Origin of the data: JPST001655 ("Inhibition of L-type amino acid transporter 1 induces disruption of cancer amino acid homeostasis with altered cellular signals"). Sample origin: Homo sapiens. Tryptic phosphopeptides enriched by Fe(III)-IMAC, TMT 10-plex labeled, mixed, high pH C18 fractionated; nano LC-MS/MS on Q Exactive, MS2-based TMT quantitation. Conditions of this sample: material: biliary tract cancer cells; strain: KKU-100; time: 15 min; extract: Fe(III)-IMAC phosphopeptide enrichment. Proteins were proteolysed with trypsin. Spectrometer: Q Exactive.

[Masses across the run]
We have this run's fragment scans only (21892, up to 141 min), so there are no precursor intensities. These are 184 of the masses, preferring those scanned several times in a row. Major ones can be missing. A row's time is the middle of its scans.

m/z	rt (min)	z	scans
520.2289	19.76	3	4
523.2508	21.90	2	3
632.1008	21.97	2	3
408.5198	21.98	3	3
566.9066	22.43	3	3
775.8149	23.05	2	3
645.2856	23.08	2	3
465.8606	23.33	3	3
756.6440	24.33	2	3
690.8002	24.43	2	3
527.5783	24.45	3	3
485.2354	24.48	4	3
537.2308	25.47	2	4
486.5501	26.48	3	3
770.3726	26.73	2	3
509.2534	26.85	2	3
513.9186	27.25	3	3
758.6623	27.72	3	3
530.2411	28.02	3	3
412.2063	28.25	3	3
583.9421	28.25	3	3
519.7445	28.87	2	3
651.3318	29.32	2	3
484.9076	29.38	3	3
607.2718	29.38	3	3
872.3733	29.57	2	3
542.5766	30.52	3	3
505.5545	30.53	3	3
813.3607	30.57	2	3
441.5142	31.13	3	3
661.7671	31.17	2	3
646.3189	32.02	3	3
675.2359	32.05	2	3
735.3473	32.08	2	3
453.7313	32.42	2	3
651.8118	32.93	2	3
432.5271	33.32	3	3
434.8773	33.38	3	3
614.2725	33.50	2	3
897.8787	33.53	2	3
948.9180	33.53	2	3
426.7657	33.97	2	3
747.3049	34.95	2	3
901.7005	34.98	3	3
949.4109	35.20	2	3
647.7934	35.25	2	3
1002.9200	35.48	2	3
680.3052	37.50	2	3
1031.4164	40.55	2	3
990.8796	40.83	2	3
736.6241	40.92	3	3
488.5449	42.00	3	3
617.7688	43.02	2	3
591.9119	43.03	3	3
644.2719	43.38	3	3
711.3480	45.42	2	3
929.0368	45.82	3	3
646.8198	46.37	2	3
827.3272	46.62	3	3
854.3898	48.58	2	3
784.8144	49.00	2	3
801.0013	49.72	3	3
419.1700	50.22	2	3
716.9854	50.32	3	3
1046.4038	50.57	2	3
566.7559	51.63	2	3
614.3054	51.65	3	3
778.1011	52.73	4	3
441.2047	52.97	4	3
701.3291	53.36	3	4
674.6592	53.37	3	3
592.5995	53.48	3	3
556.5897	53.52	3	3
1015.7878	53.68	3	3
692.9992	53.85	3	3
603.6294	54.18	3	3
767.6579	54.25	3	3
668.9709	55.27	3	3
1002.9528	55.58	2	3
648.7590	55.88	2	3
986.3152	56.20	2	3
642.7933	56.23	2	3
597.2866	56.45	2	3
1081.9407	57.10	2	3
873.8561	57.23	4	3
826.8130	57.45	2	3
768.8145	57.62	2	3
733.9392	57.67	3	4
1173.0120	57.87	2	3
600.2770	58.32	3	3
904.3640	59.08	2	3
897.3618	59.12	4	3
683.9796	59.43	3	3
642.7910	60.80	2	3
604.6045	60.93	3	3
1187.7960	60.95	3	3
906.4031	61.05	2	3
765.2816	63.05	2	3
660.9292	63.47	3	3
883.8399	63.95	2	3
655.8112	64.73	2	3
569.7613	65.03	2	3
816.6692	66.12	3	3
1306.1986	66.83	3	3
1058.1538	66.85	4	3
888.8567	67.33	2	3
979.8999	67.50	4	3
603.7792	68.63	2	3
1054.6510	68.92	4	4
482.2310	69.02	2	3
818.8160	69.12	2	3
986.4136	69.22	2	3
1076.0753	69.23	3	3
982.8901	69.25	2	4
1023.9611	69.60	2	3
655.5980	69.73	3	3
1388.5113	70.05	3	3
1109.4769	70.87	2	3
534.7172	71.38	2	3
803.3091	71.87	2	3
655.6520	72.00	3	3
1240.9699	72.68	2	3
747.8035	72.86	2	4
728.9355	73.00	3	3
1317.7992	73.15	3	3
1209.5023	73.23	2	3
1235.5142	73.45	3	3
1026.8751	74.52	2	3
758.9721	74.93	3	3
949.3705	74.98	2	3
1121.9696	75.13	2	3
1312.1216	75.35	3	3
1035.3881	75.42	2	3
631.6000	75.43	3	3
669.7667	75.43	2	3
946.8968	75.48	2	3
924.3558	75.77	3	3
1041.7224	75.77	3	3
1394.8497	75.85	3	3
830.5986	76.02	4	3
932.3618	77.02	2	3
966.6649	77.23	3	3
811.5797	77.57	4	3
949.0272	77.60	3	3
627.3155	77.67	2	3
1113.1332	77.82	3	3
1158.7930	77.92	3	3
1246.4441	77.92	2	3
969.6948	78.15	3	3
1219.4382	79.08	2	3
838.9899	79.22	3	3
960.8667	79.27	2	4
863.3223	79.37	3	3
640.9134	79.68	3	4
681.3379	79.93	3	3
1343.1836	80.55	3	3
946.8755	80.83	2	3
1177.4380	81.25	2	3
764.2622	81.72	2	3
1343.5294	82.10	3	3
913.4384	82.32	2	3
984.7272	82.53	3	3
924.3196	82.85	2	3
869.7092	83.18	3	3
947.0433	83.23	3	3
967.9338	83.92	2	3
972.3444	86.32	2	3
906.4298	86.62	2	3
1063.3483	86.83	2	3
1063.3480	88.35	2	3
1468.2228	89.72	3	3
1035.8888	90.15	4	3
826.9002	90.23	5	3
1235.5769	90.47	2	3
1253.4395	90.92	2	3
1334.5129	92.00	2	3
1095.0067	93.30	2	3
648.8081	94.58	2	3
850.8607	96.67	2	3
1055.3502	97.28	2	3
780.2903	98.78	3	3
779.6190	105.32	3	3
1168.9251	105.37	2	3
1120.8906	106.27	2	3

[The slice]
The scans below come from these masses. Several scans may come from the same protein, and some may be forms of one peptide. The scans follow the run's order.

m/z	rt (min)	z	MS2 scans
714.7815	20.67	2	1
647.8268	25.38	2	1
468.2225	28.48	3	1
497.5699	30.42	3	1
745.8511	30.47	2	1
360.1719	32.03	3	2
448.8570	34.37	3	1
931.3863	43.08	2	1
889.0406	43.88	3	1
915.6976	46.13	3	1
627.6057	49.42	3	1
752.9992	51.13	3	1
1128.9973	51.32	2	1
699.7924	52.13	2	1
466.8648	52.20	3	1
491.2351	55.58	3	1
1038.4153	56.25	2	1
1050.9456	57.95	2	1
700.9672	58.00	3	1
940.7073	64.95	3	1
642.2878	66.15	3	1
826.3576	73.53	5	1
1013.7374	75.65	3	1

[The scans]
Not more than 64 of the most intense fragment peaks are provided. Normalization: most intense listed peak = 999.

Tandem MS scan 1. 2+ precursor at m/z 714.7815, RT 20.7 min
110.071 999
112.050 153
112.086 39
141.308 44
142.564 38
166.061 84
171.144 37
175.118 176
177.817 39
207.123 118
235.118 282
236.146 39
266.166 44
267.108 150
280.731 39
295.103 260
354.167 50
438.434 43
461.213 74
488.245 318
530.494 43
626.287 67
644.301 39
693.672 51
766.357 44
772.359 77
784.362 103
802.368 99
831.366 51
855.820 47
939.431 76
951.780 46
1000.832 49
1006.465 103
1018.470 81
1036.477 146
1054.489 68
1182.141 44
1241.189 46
Possible peptides: no confident match

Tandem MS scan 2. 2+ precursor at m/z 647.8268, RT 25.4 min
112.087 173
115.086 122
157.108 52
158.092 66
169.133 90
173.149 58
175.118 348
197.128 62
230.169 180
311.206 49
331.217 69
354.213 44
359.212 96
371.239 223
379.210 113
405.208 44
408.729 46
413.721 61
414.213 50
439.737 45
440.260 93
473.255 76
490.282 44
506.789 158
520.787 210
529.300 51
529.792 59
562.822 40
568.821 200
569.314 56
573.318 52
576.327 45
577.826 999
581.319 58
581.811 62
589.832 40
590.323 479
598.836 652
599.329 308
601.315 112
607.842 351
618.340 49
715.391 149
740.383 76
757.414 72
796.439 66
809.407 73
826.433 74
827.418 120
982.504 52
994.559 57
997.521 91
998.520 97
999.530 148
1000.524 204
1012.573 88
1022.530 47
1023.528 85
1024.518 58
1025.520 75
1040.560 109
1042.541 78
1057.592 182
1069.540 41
Possible peptides:
1. [+229.1629]-ENQRS[+79.9663]PVR 99%
Source protein: Peptidyl-prolyl cis-trans isomerase G (PPIG, Q13427)
Ions assigned: [(598.84, "prec-H3PO4^2+"), (175.12, "y1"), (371.24, "y3"), (230.17, "tag ion"), (112.09, "imm. R-NH3"), (379.21, "b4^2+"), (601.32, "b3"), (359.21, "b1"), (440.26, "y4-H3PO4"), (740.38, "b4-NH3"), (473.26, "b2"), (826.43, "b5-H3PO4"), (757.41, "b4"), (331.22, "a1"), (158.09, "y1-NH3"), (413.72, "b5-H3PO4^2+"), (573.32, "a3"), (157.11, "y1-H2O"), (354.21, "y3-NH3")]

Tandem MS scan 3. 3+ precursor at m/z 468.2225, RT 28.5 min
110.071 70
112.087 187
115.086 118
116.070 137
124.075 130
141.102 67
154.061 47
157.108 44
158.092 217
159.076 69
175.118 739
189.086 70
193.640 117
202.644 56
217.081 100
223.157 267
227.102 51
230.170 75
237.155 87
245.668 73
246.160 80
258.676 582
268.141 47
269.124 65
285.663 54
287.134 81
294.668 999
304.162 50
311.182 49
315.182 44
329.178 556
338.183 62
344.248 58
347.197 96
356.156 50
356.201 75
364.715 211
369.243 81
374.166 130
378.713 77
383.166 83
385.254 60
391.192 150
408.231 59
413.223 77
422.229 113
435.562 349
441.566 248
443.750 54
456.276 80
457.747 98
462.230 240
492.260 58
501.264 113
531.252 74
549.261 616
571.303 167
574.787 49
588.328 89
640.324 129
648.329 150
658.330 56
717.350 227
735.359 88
Possible peptides:
1. [+229.1629]-RSDS[+79.9663]VSASER 99%
Source protein: 17S U2 SnRNP complex component HTATSF1 (HTATSF1, O43719)
Ions assigned: [(294.67, "b3^2+"), (175.12, "y1"), (549.26, "y5"), (329.18, "b4-H3PO4^2+"), (435.56, "prec-H3PO4^3+"), (462.23, "y4"), (717.35, "y7-H3PO4"), (158.09, "y1-NH3"), (112.09, "imm. R-NH3"), (571.30, "b3-NH3"), (648.33, "y6"), (391.19, "y3"), (374.17, "y3-NH3"), (193.64, "b1^2+"), (422.23, "b6-H3PO4^2+"), (501.26, "b8-H3PO4^2+"), (217.08, "int(SE)"), (457.75, "b7-H3PO4^2+"), (588.33, "b3"), (237.16, "b2^2+"), (287.13, "y2-NH3"), (456.28, "b2-NH3"), (378.71, "b5-H3PO4^2+"), (230.17, "tag ion"), (531.25, "y5-H2O"), (189.09, "int(SE-CO)"), (159.08, "int(SA)"), (285.66, "b3-H2O^2+"), (304.16, "y2"), (157.11, "y1-H2O")]

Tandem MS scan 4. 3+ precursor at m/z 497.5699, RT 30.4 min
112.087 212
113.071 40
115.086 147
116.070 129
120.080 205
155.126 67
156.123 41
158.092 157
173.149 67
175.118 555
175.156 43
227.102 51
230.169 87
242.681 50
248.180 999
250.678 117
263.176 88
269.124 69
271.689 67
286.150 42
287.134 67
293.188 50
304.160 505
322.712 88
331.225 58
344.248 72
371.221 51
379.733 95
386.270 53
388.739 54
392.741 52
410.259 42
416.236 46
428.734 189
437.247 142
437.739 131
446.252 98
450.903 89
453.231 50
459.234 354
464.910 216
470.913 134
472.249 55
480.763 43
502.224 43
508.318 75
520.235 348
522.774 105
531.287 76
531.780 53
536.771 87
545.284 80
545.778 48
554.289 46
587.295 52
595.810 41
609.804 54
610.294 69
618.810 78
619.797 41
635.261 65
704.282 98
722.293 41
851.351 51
Possible peptides:
1. [+229.1629]-RRFS[+79.9663]DSEER 99%
Source protein: NEDD4-binding protein 1 (N4BP1, O75113)
Ions assigned: [(175.12, "y1"), (304.16, "y2"), (520.24, "y4"), (464.91, "prec-H3PO4^3+"), (112.09, "imm. R-NH3"), (120.08, "imm. F"), (158.09, "y1-NH3"), (437.25, "b5-H3PO4^2+"), (704.28, "y6-H3PO4"), (379.73, "b4-H3PO4^2+"), (263.18, "b2-NH3^2+"), (230.17, "tag ion"), (545.28, "b7-H3PO4^2+"), (271.69, "b2^2+"), (287.13, "y2-NH3"), (635.26, "y5"), (609.80, "b8-H3PO4^2+"), (386.27, "b1"), (851.35, "y7-H3PO4"), (480.76, "b6-H3PO4^2+"), (502.22, "y4-H2O"), (286.15, "y2-H2O")]

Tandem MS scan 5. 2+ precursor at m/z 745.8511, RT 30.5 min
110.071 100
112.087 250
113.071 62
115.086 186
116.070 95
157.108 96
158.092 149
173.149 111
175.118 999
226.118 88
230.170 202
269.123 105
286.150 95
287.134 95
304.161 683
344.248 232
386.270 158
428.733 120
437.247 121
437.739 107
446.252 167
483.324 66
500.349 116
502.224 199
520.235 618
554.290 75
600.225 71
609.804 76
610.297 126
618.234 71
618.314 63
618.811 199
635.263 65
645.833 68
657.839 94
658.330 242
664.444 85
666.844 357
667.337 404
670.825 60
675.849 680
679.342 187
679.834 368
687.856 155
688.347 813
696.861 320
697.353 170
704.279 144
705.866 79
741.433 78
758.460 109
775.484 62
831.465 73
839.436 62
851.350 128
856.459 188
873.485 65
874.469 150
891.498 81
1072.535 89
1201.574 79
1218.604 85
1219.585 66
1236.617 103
Same neutral mass as scan 4, in a different charge state and at about the same time. Shared peaks include that scan's b1, y1, y2, y4 and y5.
Possible peptides:
1. [+229.1629]-RRFS[+79.9663]DSEER 80%
2. [+229.1629]-RRFSDS[+79.9663]EER 20%
These differ only in where the modification sits.
Source protein: NEDD4-binding protein 1 (N4BP1, O75113)
Ions assigned, assuming the first: [(175.12, "y1"), (304.16, "y2"), (520.24, "y4"), (696.86, "prec-H3PO4^2+"), (112.09, "imm. R-NH3"), (230.17, "tag ion"), (502.22, "y4-H2O"), (386.27, "b1"), (158.09, "y1-NH3"), (704.28, "y6-H3PO4"), (851.35, "y7-H3PO4"), (437.25, "b5-H3PO4^2+"), (758.46, "b4-H3PO4"), (157.11, "y1-H2O"), (286.15, "y2-H2O"), (287.13, "y2-NH3"), (1218.60, "b8-H3PO4"), (609.80, "b8-H3PO4^2+"), (618.23, "y5-NH3"), (635.26, "y5"), (873.49, "b5-H3PO4")]

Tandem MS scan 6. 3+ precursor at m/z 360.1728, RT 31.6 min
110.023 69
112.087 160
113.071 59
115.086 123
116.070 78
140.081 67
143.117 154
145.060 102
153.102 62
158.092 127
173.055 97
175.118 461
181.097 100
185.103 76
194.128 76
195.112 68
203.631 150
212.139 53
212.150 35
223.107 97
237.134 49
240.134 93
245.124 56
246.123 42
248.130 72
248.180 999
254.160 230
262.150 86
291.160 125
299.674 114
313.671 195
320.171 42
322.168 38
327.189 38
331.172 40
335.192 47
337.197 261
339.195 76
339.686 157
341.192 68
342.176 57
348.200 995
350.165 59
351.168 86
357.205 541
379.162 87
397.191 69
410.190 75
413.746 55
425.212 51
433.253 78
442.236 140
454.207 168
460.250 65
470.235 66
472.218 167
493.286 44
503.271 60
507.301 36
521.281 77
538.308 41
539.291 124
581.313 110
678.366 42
Possible peptides: unassigned

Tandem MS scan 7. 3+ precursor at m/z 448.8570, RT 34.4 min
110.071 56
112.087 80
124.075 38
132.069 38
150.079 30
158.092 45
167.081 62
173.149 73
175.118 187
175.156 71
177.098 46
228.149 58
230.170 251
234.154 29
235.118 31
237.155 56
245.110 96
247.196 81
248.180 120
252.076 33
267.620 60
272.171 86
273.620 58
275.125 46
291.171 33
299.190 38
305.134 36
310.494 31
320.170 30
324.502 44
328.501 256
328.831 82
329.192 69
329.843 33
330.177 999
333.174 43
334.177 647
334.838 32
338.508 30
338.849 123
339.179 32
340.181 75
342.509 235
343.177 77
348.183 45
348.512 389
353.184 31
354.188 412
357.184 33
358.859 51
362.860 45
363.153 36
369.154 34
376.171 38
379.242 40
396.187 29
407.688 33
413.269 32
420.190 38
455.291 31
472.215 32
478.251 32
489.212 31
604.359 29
Possible peptides: not identified

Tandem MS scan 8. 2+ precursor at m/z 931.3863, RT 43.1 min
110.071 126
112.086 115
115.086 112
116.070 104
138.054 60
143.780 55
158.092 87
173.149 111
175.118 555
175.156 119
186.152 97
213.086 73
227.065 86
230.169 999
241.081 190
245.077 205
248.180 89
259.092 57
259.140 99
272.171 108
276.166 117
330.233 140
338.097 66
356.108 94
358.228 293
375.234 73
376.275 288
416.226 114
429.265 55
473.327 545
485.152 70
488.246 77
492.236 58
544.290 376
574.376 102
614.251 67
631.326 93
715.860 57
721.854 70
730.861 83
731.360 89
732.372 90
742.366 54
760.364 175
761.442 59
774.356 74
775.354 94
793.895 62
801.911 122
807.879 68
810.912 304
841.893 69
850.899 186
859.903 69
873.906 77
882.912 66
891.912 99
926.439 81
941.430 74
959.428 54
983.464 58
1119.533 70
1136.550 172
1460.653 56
Possible peptides:
1. [+229.1629]-QADSEM[+15.9949]T[+79.9663]GY[+79.9663]VVTR 98%
Source protein: Mitogen-activated protein kinase 12 (MAPK12, P53778)
Ions assigned: [(230.17, "tag ion"), (175.12, "y1"), (544.29, "b3"), (358.23, "b1"), (760.36, "b5"), (330.23, "a1"), (276.17, "y2"), (112.09, "imm. R-NH3"), (259.14, "y2-NH3"), (631.33, "b4"), (732.37, "a5"), (158.09, "y1-NH3"), (774.36, "y6"), (375.23, "y3"), (429.27, "b2")]

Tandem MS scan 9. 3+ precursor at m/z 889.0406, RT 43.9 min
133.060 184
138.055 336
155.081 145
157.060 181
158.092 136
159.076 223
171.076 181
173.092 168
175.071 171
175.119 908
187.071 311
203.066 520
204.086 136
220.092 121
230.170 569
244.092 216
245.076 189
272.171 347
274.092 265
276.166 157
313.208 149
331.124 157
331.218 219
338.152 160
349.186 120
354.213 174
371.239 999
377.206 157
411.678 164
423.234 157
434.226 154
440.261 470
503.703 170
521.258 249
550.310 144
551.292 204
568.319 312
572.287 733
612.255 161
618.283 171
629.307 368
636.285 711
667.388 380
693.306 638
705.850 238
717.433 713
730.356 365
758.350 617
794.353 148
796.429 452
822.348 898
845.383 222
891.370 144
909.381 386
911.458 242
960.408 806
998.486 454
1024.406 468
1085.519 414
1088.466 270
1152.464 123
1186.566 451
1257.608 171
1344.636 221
Possible peptides:
1. [+229.1629]-M[+15.9949]GSDGESDQASATSSDEVQS[+79.9663]PVR 99%
Source protein: Cyclin-dependent kinase 16 (CDK16, Q00536)
Ions assigned: [(371.24, "y3"), (175.12, "y1"), (822.35, "b6"), (960.41, "b8-CH4SO"), (572.29, "b4-CH4SO"), (636.29, "b4"), (693.31, "b5"), (758.35, "b6-CH4SO"), (230.17, "tag ion"), (203.07, "int(SD)"), (440.26, "y4-H3PO4"), (1024.41, "b8"), (998.49, "y9-H3PO4"), (796.43, "y7-H3PO4"), (1186.57, "y11-H3PO4"), (1085.52, "y10-H3PO4"), (909.38, "b7"), (667.39, "y6-H3PO4"), (629.31, "y12-H3PO4^2+"), (568.32, "y5-H3PO4"), (187.07, "int(GE)"), (1088.47, "b9-CH4SO"), (521.26, "b3"), (911.46, "y8-H3PO4"), (159.08, "int(AS)"), (845.38, "b7-CH4SO"), (1344.64, "y13-H3PO4"), (244.09, "int(DQ)"), (245.08, "int(DE)"), (157.06, "int(SS-H2O)"), (354.21, "y3-NH3"), (175.07, "int(SS)"), (1257.61, "y12-H3PO4"), (173.09, "int(AT)"), (331.12, "int(SDQ)"), (377.21, "b1"), (434.23, "b2"), (794.35, "a6"), (155.08, "int(AT-H2O)"), (891.37, "b7-H2O"), (158.09, "y1-NH3"), (1152.46, "b9")]

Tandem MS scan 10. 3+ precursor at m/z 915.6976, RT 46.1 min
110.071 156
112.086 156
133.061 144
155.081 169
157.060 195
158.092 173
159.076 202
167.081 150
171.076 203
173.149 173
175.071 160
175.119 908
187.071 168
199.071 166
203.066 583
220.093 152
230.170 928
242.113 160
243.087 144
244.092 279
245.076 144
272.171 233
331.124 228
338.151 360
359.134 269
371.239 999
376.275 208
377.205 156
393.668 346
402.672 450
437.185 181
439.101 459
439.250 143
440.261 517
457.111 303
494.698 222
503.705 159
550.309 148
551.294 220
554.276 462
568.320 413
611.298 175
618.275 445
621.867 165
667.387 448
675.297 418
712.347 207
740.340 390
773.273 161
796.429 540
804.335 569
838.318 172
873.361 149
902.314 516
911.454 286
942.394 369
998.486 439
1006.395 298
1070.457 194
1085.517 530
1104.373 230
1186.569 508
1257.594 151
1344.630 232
Against scan 9, the neutral mass is about 79.97 Da heavier. Recurring here: scan 9's b1, y1 and y3. Shifted by that mass: that scan's b5 to 773.27, b6 to 902.31, b8 to 1104.37.
Possible peptides:
1. [+229.1629]-M[+15.9949]GS[+79.9663]DGESDQASATSSDEVQS[+79.9663]PVR 99%
Source protein: Cyclin-dependent kinase 16 (CDK16, Q00536)
Ions assigned: [(371.24, "y3"), (230.17, "tag ion"), (175.12, "y1"), (203.07, "int(SD)"), (804.34, "b6-H3PO4"), (796.43, "y7-H3PO4"), (1085.52, "y10-H3PO4"), (440.26, "y4-H3PO4"), (902.31, "b6"), (1186.57, "y11-H3PO4"), (667.39, "y6-H3PO4"), (618.28, "b4-H3PO4"), (998.49, "y9-H3PO4"), (675.30, "b5-H3PO4"), (568.32, "y5-H3PO4"), (1006.40, "b8-H3PO4"), (911.45, "y8-H3PO4"), (244.09, "int(DQ)"), (1344.63, "y13-H3PO4"), (1104.37, "b8"), (331.12, "int(SDQ)"), (159.08, "int(AS)"), (157.06, "int(SS-H2O)"), (158.09, "y1-NH3"), (838.32, "b6-CH4SO"), (187.07, "int(GE)"), (773.27, "b5"), (175.07, "int(SS)"), (112.09, "imm. R-NH3"), (377.21, "b1"), (1257.59, "y12-H3PO4"), (245.08, "int(DE)")]

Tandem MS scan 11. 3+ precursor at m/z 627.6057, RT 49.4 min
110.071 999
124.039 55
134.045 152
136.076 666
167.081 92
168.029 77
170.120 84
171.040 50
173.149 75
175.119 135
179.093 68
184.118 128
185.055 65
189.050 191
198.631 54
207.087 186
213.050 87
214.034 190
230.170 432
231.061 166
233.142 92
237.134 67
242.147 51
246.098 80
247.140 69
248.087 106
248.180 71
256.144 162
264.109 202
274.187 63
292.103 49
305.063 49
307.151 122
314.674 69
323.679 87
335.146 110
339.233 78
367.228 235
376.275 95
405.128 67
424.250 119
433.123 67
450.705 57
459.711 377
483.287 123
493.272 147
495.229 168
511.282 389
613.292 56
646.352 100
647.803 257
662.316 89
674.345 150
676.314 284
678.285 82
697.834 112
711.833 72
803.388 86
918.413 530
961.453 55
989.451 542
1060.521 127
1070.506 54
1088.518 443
Possible peptides:
1. [+229.1629]-HGSYEDAVHS[+79.9663]GALND 99%
Source protein: T-complex protein 1 subunit alpha (TCP1, P17987)
Ions assigned: [(110.07, "imm. H"), (136.08, "imm. Y"), (989.45, "b7"), (918.41, "b6"), (1088.52, "b8"), (230.17, "tag ion"), (511.28, "b3"), (459.71, "b6^2+"), (676.31, "b11-H3PO4^2+"), (647.80, "b10-H3PO4^2+"), (367.23, "b1"), (495.23, "b7^2+"), (231.06, "y2-NH3"), (256.14, "b3^2+"), (134.05, "y1"), (674.35, "b4"), (493.27, "b3-H2O"), (184.12, "b1^2+"), (1060.52, "a8"), (483.29, "a3"), (424.25, "b2"), (248.09, "y2"), (646.35, "a4"), (803.39, "b5"), (339.23, "a1"), (711.83, "b12-H3PO4^2+"), (247.14, "b3-H2O^2+"), (433.12, "int(HS[+79.9663]GA)"), (237.13, "int(VH)"), (450.71, "b6-H2O^2+"), (613.29, "b9^2+"), (961.45, "a7"), (1070.51, "b8-H2O"), (242.15, "int(GAL)"), (305.06, "int(HS[+79.9663])")]

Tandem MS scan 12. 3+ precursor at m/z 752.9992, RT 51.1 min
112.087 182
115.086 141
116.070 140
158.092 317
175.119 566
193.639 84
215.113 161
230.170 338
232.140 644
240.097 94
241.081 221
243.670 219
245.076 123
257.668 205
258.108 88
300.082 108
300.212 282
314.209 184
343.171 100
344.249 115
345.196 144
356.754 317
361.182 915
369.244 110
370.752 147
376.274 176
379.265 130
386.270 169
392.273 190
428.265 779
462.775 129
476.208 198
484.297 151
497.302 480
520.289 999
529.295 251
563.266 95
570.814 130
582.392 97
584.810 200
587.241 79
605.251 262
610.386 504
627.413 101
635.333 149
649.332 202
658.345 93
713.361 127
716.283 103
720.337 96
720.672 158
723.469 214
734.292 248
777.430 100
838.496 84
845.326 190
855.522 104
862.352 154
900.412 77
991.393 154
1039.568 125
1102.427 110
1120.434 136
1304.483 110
Possible peptides:
1. [+229.1629]-RQLLDS[+79.9663]DEEQEEDEGR 99%
Source protein: Protein timeless homolog (TIMELESS, Q9UNS1)
Ions assigned: [(520.29, "b7-H3PO4^2+"), (361.18, "y3"), (428.27, "b5^2+"), (232.14, "y2"), (175.12, "y1"), (610.39, "b3-NH3"), (497.30, "b2-NH3"), (230.17, "tag ion"), (158.09, "y1-NH3"), (605.25, "y5"), (734.29, "y6"), (723.47, "b4-NH3"), (257.67, "b2^2+"), (649.33, "b9-H3PO4^2+"), (584.81, "b8-H3PO4^2+"), (476.21, "y4"), (845.33, "y7-NH3"), (314.21, "b3^2+"), (112.09, "imm. R-NH3"), (386.27, "b1"), (215.11, "y2-NH3"), (720.67, "prec-H3PO4^3+ isotope"), (991.39, "y8"), (862.35, "y7"), (370.75, "b4^2+"), (1120.43, "y9"), (462.78, "b6-H3PO4^2+"), (713.36, "b10-H3PO4^2+"), (1039.57, "b7-H3PO4"), (245.08, "int(DE)"), (1304.48, "y11-H3PO4"), (1102.43, "y9-H2O"), (855.52, "b5"), (716.28, "y6-H2O"), (627.41, "b3"), (343.17, "y3-H2O"), (720.34, "prec-H3PO4^3+"), (240.10, "int(EQ-H2O)"), (258.11, "int(EQ)"), (838.50, "b5-NH3"), (193.64, "b1^2+"), (587.24, "y5-H2O")]

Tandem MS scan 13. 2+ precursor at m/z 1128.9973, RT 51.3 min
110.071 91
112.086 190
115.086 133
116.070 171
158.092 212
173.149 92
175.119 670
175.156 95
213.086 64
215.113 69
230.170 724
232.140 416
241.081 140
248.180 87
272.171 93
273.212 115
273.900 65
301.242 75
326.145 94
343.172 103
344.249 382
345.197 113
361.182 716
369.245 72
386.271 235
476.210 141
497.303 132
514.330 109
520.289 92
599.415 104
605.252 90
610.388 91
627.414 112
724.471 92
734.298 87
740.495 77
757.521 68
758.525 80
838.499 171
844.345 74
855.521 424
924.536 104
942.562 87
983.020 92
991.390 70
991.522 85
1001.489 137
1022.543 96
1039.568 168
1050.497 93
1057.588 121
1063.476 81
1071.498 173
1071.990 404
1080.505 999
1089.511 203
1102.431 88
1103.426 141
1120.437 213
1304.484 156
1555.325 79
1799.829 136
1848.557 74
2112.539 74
The same neutral mass as scan 12, in a different charge state and at about the same time. Shared peaks include that scan's y1, y2, y3, y4, y5, y6, y8 and y9.
Possible peptides:
1. [+229.1629]-RQLLDS[+79.9663]DEEQEEDEGR 99%
Source protein: Protein timeless homolog (TIMELESS, Q9UNS1)
Ions assigned: [(230.17, "tag ion"), (361.18, "y3"), (175.12, "y1"), (855.52, "b5"), (232.14, "y2"), (386.27, "b1"), (1120.44, "y9"), (158.09, "y1-NH3"), (112.09, "imm. R-NH3"), (838.50, "b5-NH3"), (1039.57, "b7-H3PO4"), (1304.48, "y11-H3PO4"), (476.21, "y4"), (497.30, "b2-NH3"), (627.41, "b3"), (514.33, "b2"), (599.42, "a3"), (343.17, "y3-H2O"), (610.39, "b3-NH3"), (605.25, "y5"), (1102.43, "y9-H2O"), (734.30, "y6"), (740.50, "b4"), (844.35, "y7-H2O"), (991.39, "y8"), (215.11, "y2-NH3")]

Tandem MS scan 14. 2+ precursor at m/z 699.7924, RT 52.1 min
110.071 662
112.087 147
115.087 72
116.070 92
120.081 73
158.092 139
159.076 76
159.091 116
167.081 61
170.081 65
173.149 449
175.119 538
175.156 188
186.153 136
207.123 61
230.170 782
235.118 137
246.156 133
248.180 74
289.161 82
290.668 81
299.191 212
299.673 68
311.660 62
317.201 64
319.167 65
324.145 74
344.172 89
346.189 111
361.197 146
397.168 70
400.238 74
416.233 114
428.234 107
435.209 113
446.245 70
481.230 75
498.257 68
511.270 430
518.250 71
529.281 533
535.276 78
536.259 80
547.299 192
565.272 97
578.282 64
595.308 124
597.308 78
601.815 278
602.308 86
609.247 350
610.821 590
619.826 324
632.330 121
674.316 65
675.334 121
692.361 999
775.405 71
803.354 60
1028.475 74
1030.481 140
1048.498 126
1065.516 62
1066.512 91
Possible peptides:
1. [+229.1629]-S[+79.9663]ET[+79.9663]PPHWR 99%
Source protein: Peptidyl-prolyl cis-trans isomerase G (PPIG, Q13427)
Ions assigned: [(692.36, "y5"), (230.17, "tag ion"), (110.07, "imm. H"), (175.12, "y1"), (609.25, "b3-H3PO4"), (112.09, "imm. R-NH3"), (361.20, "y2"), (158.09, "y1-NH3"), (595.31, "y4"), (675.33, "y5-NH3"), (159.09, "imm. W"), (428.23, "b2-H3PO4"), (344.17, "y2-NH3"), (481.23, "y3-NH3"), (518.25, "int(PPHW)"), (775.41, "y6-H3PO4"), (397.17, "b1"), (498.26, "y3"), (578.28, "y4-NH3"), (803.35, "b5-H3PO4")]

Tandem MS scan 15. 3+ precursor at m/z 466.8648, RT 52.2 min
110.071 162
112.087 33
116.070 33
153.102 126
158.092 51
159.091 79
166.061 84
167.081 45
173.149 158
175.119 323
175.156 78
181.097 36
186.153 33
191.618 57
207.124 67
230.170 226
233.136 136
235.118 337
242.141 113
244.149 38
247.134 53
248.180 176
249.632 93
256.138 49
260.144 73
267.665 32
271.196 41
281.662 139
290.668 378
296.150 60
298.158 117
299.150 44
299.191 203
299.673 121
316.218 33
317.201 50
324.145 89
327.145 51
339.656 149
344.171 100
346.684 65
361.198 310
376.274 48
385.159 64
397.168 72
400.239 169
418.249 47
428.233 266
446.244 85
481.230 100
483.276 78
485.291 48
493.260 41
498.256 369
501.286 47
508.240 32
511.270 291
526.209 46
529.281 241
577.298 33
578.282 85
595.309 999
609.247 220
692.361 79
The same neutral mass as scan 14, at another charge and at about the same time. Recurring here: that scan's b1, y1, y2, y3, y4 and y5.
Possible peptides:
1. [+229.1629]-S[+79.9663]ET[+79.9663]PPHWR 99%
Source protein: Peptidyl-prolyl cis-trans isomerase G (PPIG, Q13427)
Ions assigned: [(595.31, "y4"), (498.26, "y3"), (235.12, "int(PH)"), (175.12, "y1"), (361.20, "y2"), (428.23, "b2-H3PO4"), (230.17, "tag ion"), (609.25, "b3-H3PO4"), (110.07, "imm. H"), (298.16, "y4^2+"), (481.23, "y3-NH3"), (344.17, "y2-NH3"), (249.63, "y3^2+"), (324.15, "int(HW)"), (578.28, "y4-NH3"), (692.36, "y5"), (159.09, "imm. W"), (397.17, "b1"), (207.12, "int(PH-CO)"), (346.68, "y5^2+"), (296.15, "int(HW-CO)"), (158.09, "y1-NH3"), (526.21, "b2"), (577.30, "y4-H2O"), (112.09, "imm. R-NH3")]

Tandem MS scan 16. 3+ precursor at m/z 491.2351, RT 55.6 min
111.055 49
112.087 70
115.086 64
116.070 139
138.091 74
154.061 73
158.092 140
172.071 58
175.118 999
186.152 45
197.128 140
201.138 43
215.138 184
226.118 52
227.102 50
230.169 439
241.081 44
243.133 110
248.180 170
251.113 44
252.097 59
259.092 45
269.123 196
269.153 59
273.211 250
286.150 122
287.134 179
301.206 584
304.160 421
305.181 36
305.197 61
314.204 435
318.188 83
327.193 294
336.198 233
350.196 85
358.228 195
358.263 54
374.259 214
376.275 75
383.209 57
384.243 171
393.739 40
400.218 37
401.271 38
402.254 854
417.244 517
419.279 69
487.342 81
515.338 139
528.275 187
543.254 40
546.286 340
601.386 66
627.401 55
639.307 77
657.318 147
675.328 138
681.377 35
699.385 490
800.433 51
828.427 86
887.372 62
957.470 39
Possible peptides:
1. [+229.1629]-ATIS[+79.9663]DEEIER 99%
Source protein: Charged multivesicular body protein 2b (CHMP2B, Q9UQN3)
Ions assigned: [(175.12, "y1"), (402.25, "b2"), (301.21, "b1"), (417.24, "y3"), (699.39, "b5-H3PO4"), (230.17, "tag ion"), (304.16, "y2"), (546.29, "y4"), (273.21, "a1"), (374.26, "a2"), (528.28, "y4-H2O"), (215.14, "int(TI)"), (287.13, "y2-NH3"), (384.24, "b2-H2O"), (657.32, "y5-H2O"), (197.13, "int(TI-H2O)"), (158.09, "y1-NH3"), (515.34, "b3"), (675.33, "y5"), (286.15, "y2-H2O"), (243.13, "int(EI)"), (828.43, "b6-H3PO4"), (487.34, "a3"), (112.09, "imm. R-NH3"), (259.09, "int(EE)"), (241.08, "int(EE-H2O)"), (957.47, "b7-H3PO4"), (400.22, "y3-NH3")]

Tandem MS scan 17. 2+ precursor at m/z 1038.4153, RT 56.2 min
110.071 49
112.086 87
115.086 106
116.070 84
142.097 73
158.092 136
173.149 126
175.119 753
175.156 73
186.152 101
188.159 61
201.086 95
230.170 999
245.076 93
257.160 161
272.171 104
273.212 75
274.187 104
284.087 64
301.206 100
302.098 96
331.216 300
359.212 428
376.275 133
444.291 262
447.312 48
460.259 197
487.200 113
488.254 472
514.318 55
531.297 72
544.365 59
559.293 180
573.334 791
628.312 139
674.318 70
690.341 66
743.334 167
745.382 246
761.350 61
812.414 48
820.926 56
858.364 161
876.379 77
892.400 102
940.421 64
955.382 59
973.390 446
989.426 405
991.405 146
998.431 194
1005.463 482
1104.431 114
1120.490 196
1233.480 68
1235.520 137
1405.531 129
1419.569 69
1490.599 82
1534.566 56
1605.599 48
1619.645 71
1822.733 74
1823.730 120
Possible peptides:
1. [+229.1629]-EEAS[+79.9663]DDDMEGDEAVVR 99%
Source protein: U5 small nuclear ribonucleoprotein 200 kDa helicase (SNRNP200, O75643)
Ions assigned: [(230.17, "tag ion"), (573.33, "y5"), (175.12, "y1"), (1005.46, "y9"), (488.25, "b2"), (973.39, "b7-H3PO4"), (359.21, "b1"), (989.43, "prec-H3PO4^2+"), (331.22, "a1"), (444.29, "y4"), (745.38, "y7"), (460.26, "a2"), (1120.49, "y10"), (559.29, "b3"), (743.33, "b5-H3PO4"), (858.36, "b6-H3PO4"), (257.16, "y2-NH3"), (628.31, "b4-H3PO4"), (1235.52, "y11"), (158.09, "y1-NH3"), (1405.53, "b11-H3PO4"), (1104.43, "b8-H3PO4"), (274.19, "y2"), (302.10, "int(EGD)"), (201.09, "int(EA)"), (245.08, "int(DE)"), (112.09, "imm. R-NH3"), (1490.60, "y14-H3PO4"), (531.30, "a3"), (1619.65, "y15-H3PO4"), (1419.57, "y13-H3PO4"), (1233.48, "b9-H3PO4"), (284.09, "int(EGD-H2O)"), (1534.57, "b12-H3PO4"), (1605.60, "b13-H3PO4")]

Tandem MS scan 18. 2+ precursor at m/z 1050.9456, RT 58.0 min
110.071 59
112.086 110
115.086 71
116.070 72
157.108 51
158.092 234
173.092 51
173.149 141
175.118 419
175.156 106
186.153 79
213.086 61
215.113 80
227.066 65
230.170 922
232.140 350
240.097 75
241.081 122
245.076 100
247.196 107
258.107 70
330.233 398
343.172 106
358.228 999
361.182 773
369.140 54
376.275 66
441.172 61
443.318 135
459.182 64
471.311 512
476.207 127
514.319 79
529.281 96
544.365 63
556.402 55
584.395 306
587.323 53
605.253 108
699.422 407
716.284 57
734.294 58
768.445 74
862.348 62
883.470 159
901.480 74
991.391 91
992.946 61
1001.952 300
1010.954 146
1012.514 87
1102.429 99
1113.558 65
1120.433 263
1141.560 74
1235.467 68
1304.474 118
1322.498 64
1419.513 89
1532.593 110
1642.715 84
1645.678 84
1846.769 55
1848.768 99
Against scan 12, this peptide measures about 156.10 Da lighter. Recurring here: scan 12's y2, y3, y4, y5, y6, y7, y8 and y9. Moved by the same mass: scan 12's b3 to 471.31 (b2 here), b5 to 699.42 (b4 here).
Possible peptides:
1. [+229.1629]-QLLDS[+79.9663]DEEQEEDEGR 99%
Source protein: Protein timeless homolog (TIMELESS, Q9UNS1)
Ions assigned: [(358.23, "b1"), (230.17, "tag ion"), (361.18, "y3"), (471.31, "b2"), (175.12, "y1"), (699.42, "b4"), (330.23, "a1"), (232.14, "y2"), (584.40, "b3"), (1001.95, "prec-H3PO4^2+"), (1120.43, "y9"), (158.09, "y1-NH3"), (883.47, "b6-H3PO4"), (443.32, "a2"), (476.21, "y4"), (1304.47, "y11-H3PO4"), (112.09, "imm. R-NH3"), (1532.59, "y13-H3PO4"), (605.25, "y5"), (343.17, "y3-H2O"), (245.08, "int(DE)"), (1102.43, "y9-H2O"), (991.39, "y8"), (1419.51, "y12-H3PO4"), (1012.51, "b7-H3PO4"), (1642.72, "b12-H3PO4"), (1645.68, "y14-H3PO4"), (215.11, "y2-NH3"), (240.10, "int(EQ-H2O)"), (768.45, "b5-H3PO4"), (1141.56, "b8-H3PO4"), (258.11, "int(EQ)"), (1235.47, "y10"), (227.07, "int(DE-H2O)"), (459.18, "y4-NH3"), (862.35, "y7"), (734.29, "y6"), (716.28, "y6-H2O"), (556.40, "a3"), (157.11, "y1-H2O")]

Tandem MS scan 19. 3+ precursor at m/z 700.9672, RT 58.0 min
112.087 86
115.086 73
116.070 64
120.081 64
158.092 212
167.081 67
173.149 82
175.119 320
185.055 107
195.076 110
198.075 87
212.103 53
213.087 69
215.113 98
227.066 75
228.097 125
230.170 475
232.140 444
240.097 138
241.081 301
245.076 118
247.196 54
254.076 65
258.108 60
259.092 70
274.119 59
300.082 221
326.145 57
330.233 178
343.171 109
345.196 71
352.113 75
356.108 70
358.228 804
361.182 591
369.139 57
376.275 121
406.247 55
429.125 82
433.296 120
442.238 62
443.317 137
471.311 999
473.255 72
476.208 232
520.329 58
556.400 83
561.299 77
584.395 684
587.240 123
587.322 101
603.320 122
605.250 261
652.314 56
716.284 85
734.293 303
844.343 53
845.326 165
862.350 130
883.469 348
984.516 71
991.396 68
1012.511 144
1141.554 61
Same neutral mass as scan 18, at another charge and at about the same time. The peaks in common include scan 18's y1, y2, y3, y4, y5, y6, y7 and y8.
Possible peptides:
1. [+229.1629]-QLLDS[+79.9663]DEEQEEDEGR 99%
Source protein: Protein timeless homolog (TIMELESS, Q9UNS1)
Ions assigned: [(471.31, "b2"), (358.23, "b1"), (584.40, "b3"), (361.18, "y3"), (230.17, "tag ion"), (232.14, "y2"), (883.47, "b6-H3PO4"), (175.12, "y1"), (734.29, "y6"), (241.08, "int(EE-H2O)"), (605.25, "y5"), (476.21, "y4"), (158.09, "y1-NH3"), (330.23, "a1"), (845.33, "y7-NH3"), (1012.51, "b7-H3PO4"), (240.10, "int(EQ-H2O)"), (443.32, "a2"), (862.35, "y7"), (587.24, "y5-H2O"), (245.08, "int(DE)"), (343.17, "y3-H2O"), (215.11, "y2-NH3"), (112.09, "imm. R-NH3"), (716.28, "y6-H2O"), (556.40, "a3"), (227.07, "int(DE-H2O)"), (259.09, "int(EE)"), (991.40, "y8"), (1141.55, "b8-H3PO4"), (258.11, "int(EQ)"), (844.34, "y7-H2O")]

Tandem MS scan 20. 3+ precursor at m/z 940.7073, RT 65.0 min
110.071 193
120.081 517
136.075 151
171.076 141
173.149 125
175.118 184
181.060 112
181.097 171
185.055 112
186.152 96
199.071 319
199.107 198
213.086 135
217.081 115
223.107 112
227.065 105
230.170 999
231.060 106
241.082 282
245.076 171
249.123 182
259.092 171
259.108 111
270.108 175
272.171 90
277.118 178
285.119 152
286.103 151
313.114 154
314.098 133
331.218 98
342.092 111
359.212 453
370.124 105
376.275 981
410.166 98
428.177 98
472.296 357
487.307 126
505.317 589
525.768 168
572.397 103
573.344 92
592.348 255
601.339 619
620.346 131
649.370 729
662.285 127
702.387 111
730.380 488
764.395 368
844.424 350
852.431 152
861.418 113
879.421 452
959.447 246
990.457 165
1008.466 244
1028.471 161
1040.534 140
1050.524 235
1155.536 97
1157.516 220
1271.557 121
Possible peptides:
1. [+229.1629]-ELEENDS[+79.9663]ENS[+79.9663]EFEDDGSEK[+229.1629] 99%
Source protein: 17S U2 SnRNP complex component HTATSF1 (HTATSF1, O43719)
Ions assigned: [(230.17, "tag ion"), (376.28, "y1"), (649.37, "y4"), (601.34, "b3"), (505.32, "y2"), (120.08, "imm. F"), (730.38, "b4"), (359.21, "b1"), (879.42, "y6"), (764.40, "y5"), (472.30, "b2"), (844.42, "b5"), (199.07, "int(SE-H2O)"), (241.08, "int(EE-H2O)"), (592.35, "y3"), (959.45, "b6"), (1008.47, "y7"), (1157.52, "b8-H3PO4"), (249.12, "int(EF-CO)"), (277.12, "int(EF)"), (259.09, "int(EE)"), (245.08, "int(ED)"), (990.46, "y7-H2O"), (1028.47, "b7-H3PO4"), (487.31, "y2-H2O"), (1271.56, "b9-H3PO4"), (217.08, "int(SE)"), (861.42, "y6-H2O"), (702.39, "a4"), (259.11, "int(EF-H2O)"), (231.06, "int(DD)"), (227.07, "int(ED-H2O)"), (331.22, "a1"), (1155.54, "y8"), (573.34, "a3")]

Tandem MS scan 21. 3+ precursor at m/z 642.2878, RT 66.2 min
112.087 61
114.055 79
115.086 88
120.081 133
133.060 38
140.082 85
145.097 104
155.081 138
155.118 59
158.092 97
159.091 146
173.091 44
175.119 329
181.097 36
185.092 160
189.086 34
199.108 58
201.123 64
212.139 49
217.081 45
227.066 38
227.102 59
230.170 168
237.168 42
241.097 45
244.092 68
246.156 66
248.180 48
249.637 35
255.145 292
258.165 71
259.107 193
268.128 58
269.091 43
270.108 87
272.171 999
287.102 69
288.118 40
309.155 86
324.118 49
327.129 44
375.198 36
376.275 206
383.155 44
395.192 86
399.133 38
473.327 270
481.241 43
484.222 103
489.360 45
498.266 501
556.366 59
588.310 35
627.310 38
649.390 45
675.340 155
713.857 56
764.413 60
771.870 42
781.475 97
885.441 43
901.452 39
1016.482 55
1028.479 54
Possible peptides:
1. [+42.0106]-AATDLERFS[+79.9663]NAEPEPR 98%
Source protein: Septin-8 (SEPTIN8, Q92599)
Ions assigned: [(272.17, "y2"), (498.27, "y4"), (175.12, "y1"), (255.15, "y2-NH3"), (185.09, "b2"), (155.08, "int(AT-H2O)"), (120.08, "imm. F"), (145.10, "int(AT-CO)"), (158.09, "y1-NH3"), (270.11, "int(ATD-H2O)"), (114.06, "b1"), (112.09, "imm. R-NH3"), (227.10, "int(EP)"), (268.13, "b3-H2O"), (199.11, "int(EP-CO)"), (713.86, "y12-H3PO4^2+"), (1028.48, "y9-H3PO4"), (217.08, "int(TD)"), (383.16, "b4-H2O"), (173.09, "int(AT)"), (481.24, "y4-NH3"), (288.12, "int(ATD)"), (627.31, "y5"), (249.64, "y4^2+"), (189.09, "int(TD-CO)")]

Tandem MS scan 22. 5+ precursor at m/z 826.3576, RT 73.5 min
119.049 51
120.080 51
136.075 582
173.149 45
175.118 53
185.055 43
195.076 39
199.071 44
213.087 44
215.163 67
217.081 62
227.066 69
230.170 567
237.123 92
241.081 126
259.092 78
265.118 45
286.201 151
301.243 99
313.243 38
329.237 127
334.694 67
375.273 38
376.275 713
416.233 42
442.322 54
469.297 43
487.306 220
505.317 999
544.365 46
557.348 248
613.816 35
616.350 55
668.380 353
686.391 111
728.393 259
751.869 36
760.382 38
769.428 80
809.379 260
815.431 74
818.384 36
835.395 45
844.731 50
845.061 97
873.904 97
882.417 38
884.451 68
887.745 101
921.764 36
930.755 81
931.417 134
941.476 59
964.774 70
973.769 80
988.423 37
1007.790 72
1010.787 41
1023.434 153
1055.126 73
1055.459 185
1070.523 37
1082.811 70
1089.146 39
Possible peptides:
1. [+229.1629]-VLDEEGS[+79.9663]EREFDEDS[+79.9663]DEK[+229.1629]EEEEDTYEK[+229.1629] 99%
Source protein: 17S U2 SnRNP complex component HTATSF1 (HTATSF1, O43719)
Ions assigned: [(505.32, "y2"), (376.28, "y1"), (136.08, "imm. Y"), (230.17, "tag ion"), (668.38, "y3"), (809.38, "b12-H3PO4^2+"), (557.35, "b3"), (487.31, "y2-H2O"), (931.42, "b14-H3PO4^2+"), (329.24, "b1"), (241.08, "int(EE-H2O)"), (686.39, "b4"), (301.24, "a1"), (873.90, "b13-H3PO4^2+"), (237.12, "int(TY-CO)"), (769.43, "y4"), (259.09, "int(EE)"), (815.43, "b5"), (884.45, "y5"), (334.69, "y3^2+"), (217.08, "int(DT)"), (941.48, "b7-H3PO4"), (616.35, "int(EK[+229.1629]E)"), (442.32, "b2"), (120.08, "imm. F"), (265.12, "int(TY)"), (199.07, "int(DT-H2O)"), (1070.52, "b8-H3PO4"), (751.87, "b11-H3PO4^2+"), (613.82, "b9-H3PO4^2+")]

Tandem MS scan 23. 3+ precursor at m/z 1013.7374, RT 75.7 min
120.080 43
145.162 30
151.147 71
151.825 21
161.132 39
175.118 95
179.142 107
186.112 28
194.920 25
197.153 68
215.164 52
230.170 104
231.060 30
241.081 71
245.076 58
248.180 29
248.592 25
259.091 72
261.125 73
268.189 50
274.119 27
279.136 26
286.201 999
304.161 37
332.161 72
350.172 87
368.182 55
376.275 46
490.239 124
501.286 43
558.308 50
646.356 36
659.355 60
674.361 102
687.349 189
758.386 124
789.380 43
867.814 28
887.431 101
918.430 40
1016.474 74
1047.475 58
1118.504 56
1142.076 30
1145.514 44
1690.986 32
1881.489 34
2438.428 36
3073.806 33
Possible peptides:
1. [+229.1629]-AEAGEAEEEAGAGS[+79.9663]GS[+79.9663]EAEEDALWER 99%
Source protein: Caspase recruitment domain-containing protein 10 (CARD10, Q9BWT7)
Ions assigned: [(687.35, "b5"), (490.24, "y3"), (758.39, "b6"), (230.17, "tag ion"), (674.36, "y5"), (887.43, "b7"), (175.12, "y1"), (1016.47, "b8"), (659.36, "a5"), (1047.48, "y8"), (1118.50, "y9"), (558.31, "b4"), (1145.51, "b9"), (789.38, "y6"), (501.29, "b3"), (918.43, "y7"), (304.16, "y2")]

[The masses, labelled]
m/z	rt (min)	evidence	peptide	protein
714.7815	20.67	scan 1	not assigned	-
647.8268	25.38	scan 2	[+229.1629]-ENQRS[+79.9663]PVR	PPIG
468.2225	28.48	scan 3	[+229.1629]-RSDS[+79.9663]VSASER	HTATSF1
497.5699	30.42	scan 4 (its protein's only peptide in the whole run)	[+229.1629]-RRFS[+79.9663]DSEER	N4BP1 (rests on one peptide)
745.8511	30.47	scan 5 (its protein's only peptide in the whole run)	[+229.1629]-RRFS[+79.9663]DSEER (site uncertain)	N4BP1 (rests on one peptide)
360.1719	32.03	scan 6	not assigned	-
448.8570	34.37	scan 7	not assigned	-
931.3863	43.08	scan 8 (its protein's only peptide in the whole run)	[+229.1629]-QADSEM[+15.9949]T[+79.9663]GY[+79.9663]VVTR	MAPK12 (rests on one peptide)
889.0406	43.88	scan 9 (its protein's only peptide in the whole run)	[+229.1629]-M[+15.9949]GSDGESDQASATSSDEVQS[+79.9663]PVR	CDK16 (rests on one peptide)
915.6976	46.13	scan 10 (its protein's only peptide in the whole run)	[+229.1629]-M[+15.9949]GS[+79.9663]DGESDQASATSSDEVQS[+79.9663]PVR	CDK16 (rests on one peptide)
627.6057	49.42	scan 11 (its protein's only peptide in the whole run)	[+229.1629]-HGSYEDAVHS[+79.9663]GALND	TCP1 (rests on one peptide)
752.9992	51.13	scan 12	[+229.1629]-RQLLDS[+79.9663]DEEQEEDEGR	TIMELESS
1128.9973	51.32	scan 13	[+229.1629]-RQLLDS[+79.9663]DEEQEEDEGR	TIMELESS
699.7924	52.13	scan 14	[+229.1629]-S[+79.9663]ET[+79.9663]PPHWR	PPIG
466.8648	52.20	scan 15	[+229.1629]-S[+79.9663]ET[+79.9663]PPHWR	PPIG
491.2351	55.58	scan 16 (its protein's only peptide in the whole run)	[+229.1629]-ATIS[+79.9663]DEEIER	CHMP2B (rests on one peptide)
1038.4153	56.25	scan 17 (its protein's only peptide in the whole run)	[+229.1629]-EEAS[+79.9663]DDDMEGDEAVVR	SNRNP200 (rests on one peptide)
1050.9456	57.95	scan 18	[+229.1629]-QLLDS[+79.9663]DEEQEEDEGR	TIMELESS
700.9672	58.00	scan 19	[+229.1629]-QLLDS[+79.9663]DEEQEEDEGR	TIMELESS
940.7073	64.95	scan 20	[+229.1629]-ELEENDS[+79.9663]ENS[+79.9663]EFEDDGSEK[+229.1629]	HTATSF1
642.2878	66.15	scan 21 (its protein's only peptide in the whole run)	[+42.0106]-AATDLERFS[+79.9663]NAEPEPR	SEPTIN8 (rests on one peptide)
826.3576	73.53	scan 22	[+229.1629]-VLDEEGS[+79.9663]EREFDEDS[+79.9663]DEK[+229.1629]EEEEDTYEK[+229.1629]	HTATSF1
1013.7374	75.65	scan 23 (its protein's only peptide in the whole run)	[+229.1629]-AEAGEAEEEAGAGS[+79.9663]GS[+79.9663]EAEEDALWER	CARD10 (rests on one peptide)

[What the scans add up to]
- Scans 2, 14 and 15: 2 peptides of Peptidyl-prolyl cis-trans isomerase G (PPIG, Q13427). These scans cover residues 356-363 and 393-400 of its 754 residues.
- Scans 3, 20 and 22: 3 peptides of 17S U2 SnRNP complex component HTATSF1 (HTATSF1, O43719). These scans cover residues 384-393 and 591-636 of its 755 residues.
- Scans 12, 13, 18 and 19: 2 peptides of Protein timeless homolog (TIMELESS, Q9UNS1). These scans cover residues 1168-1183 of its 1208 residues.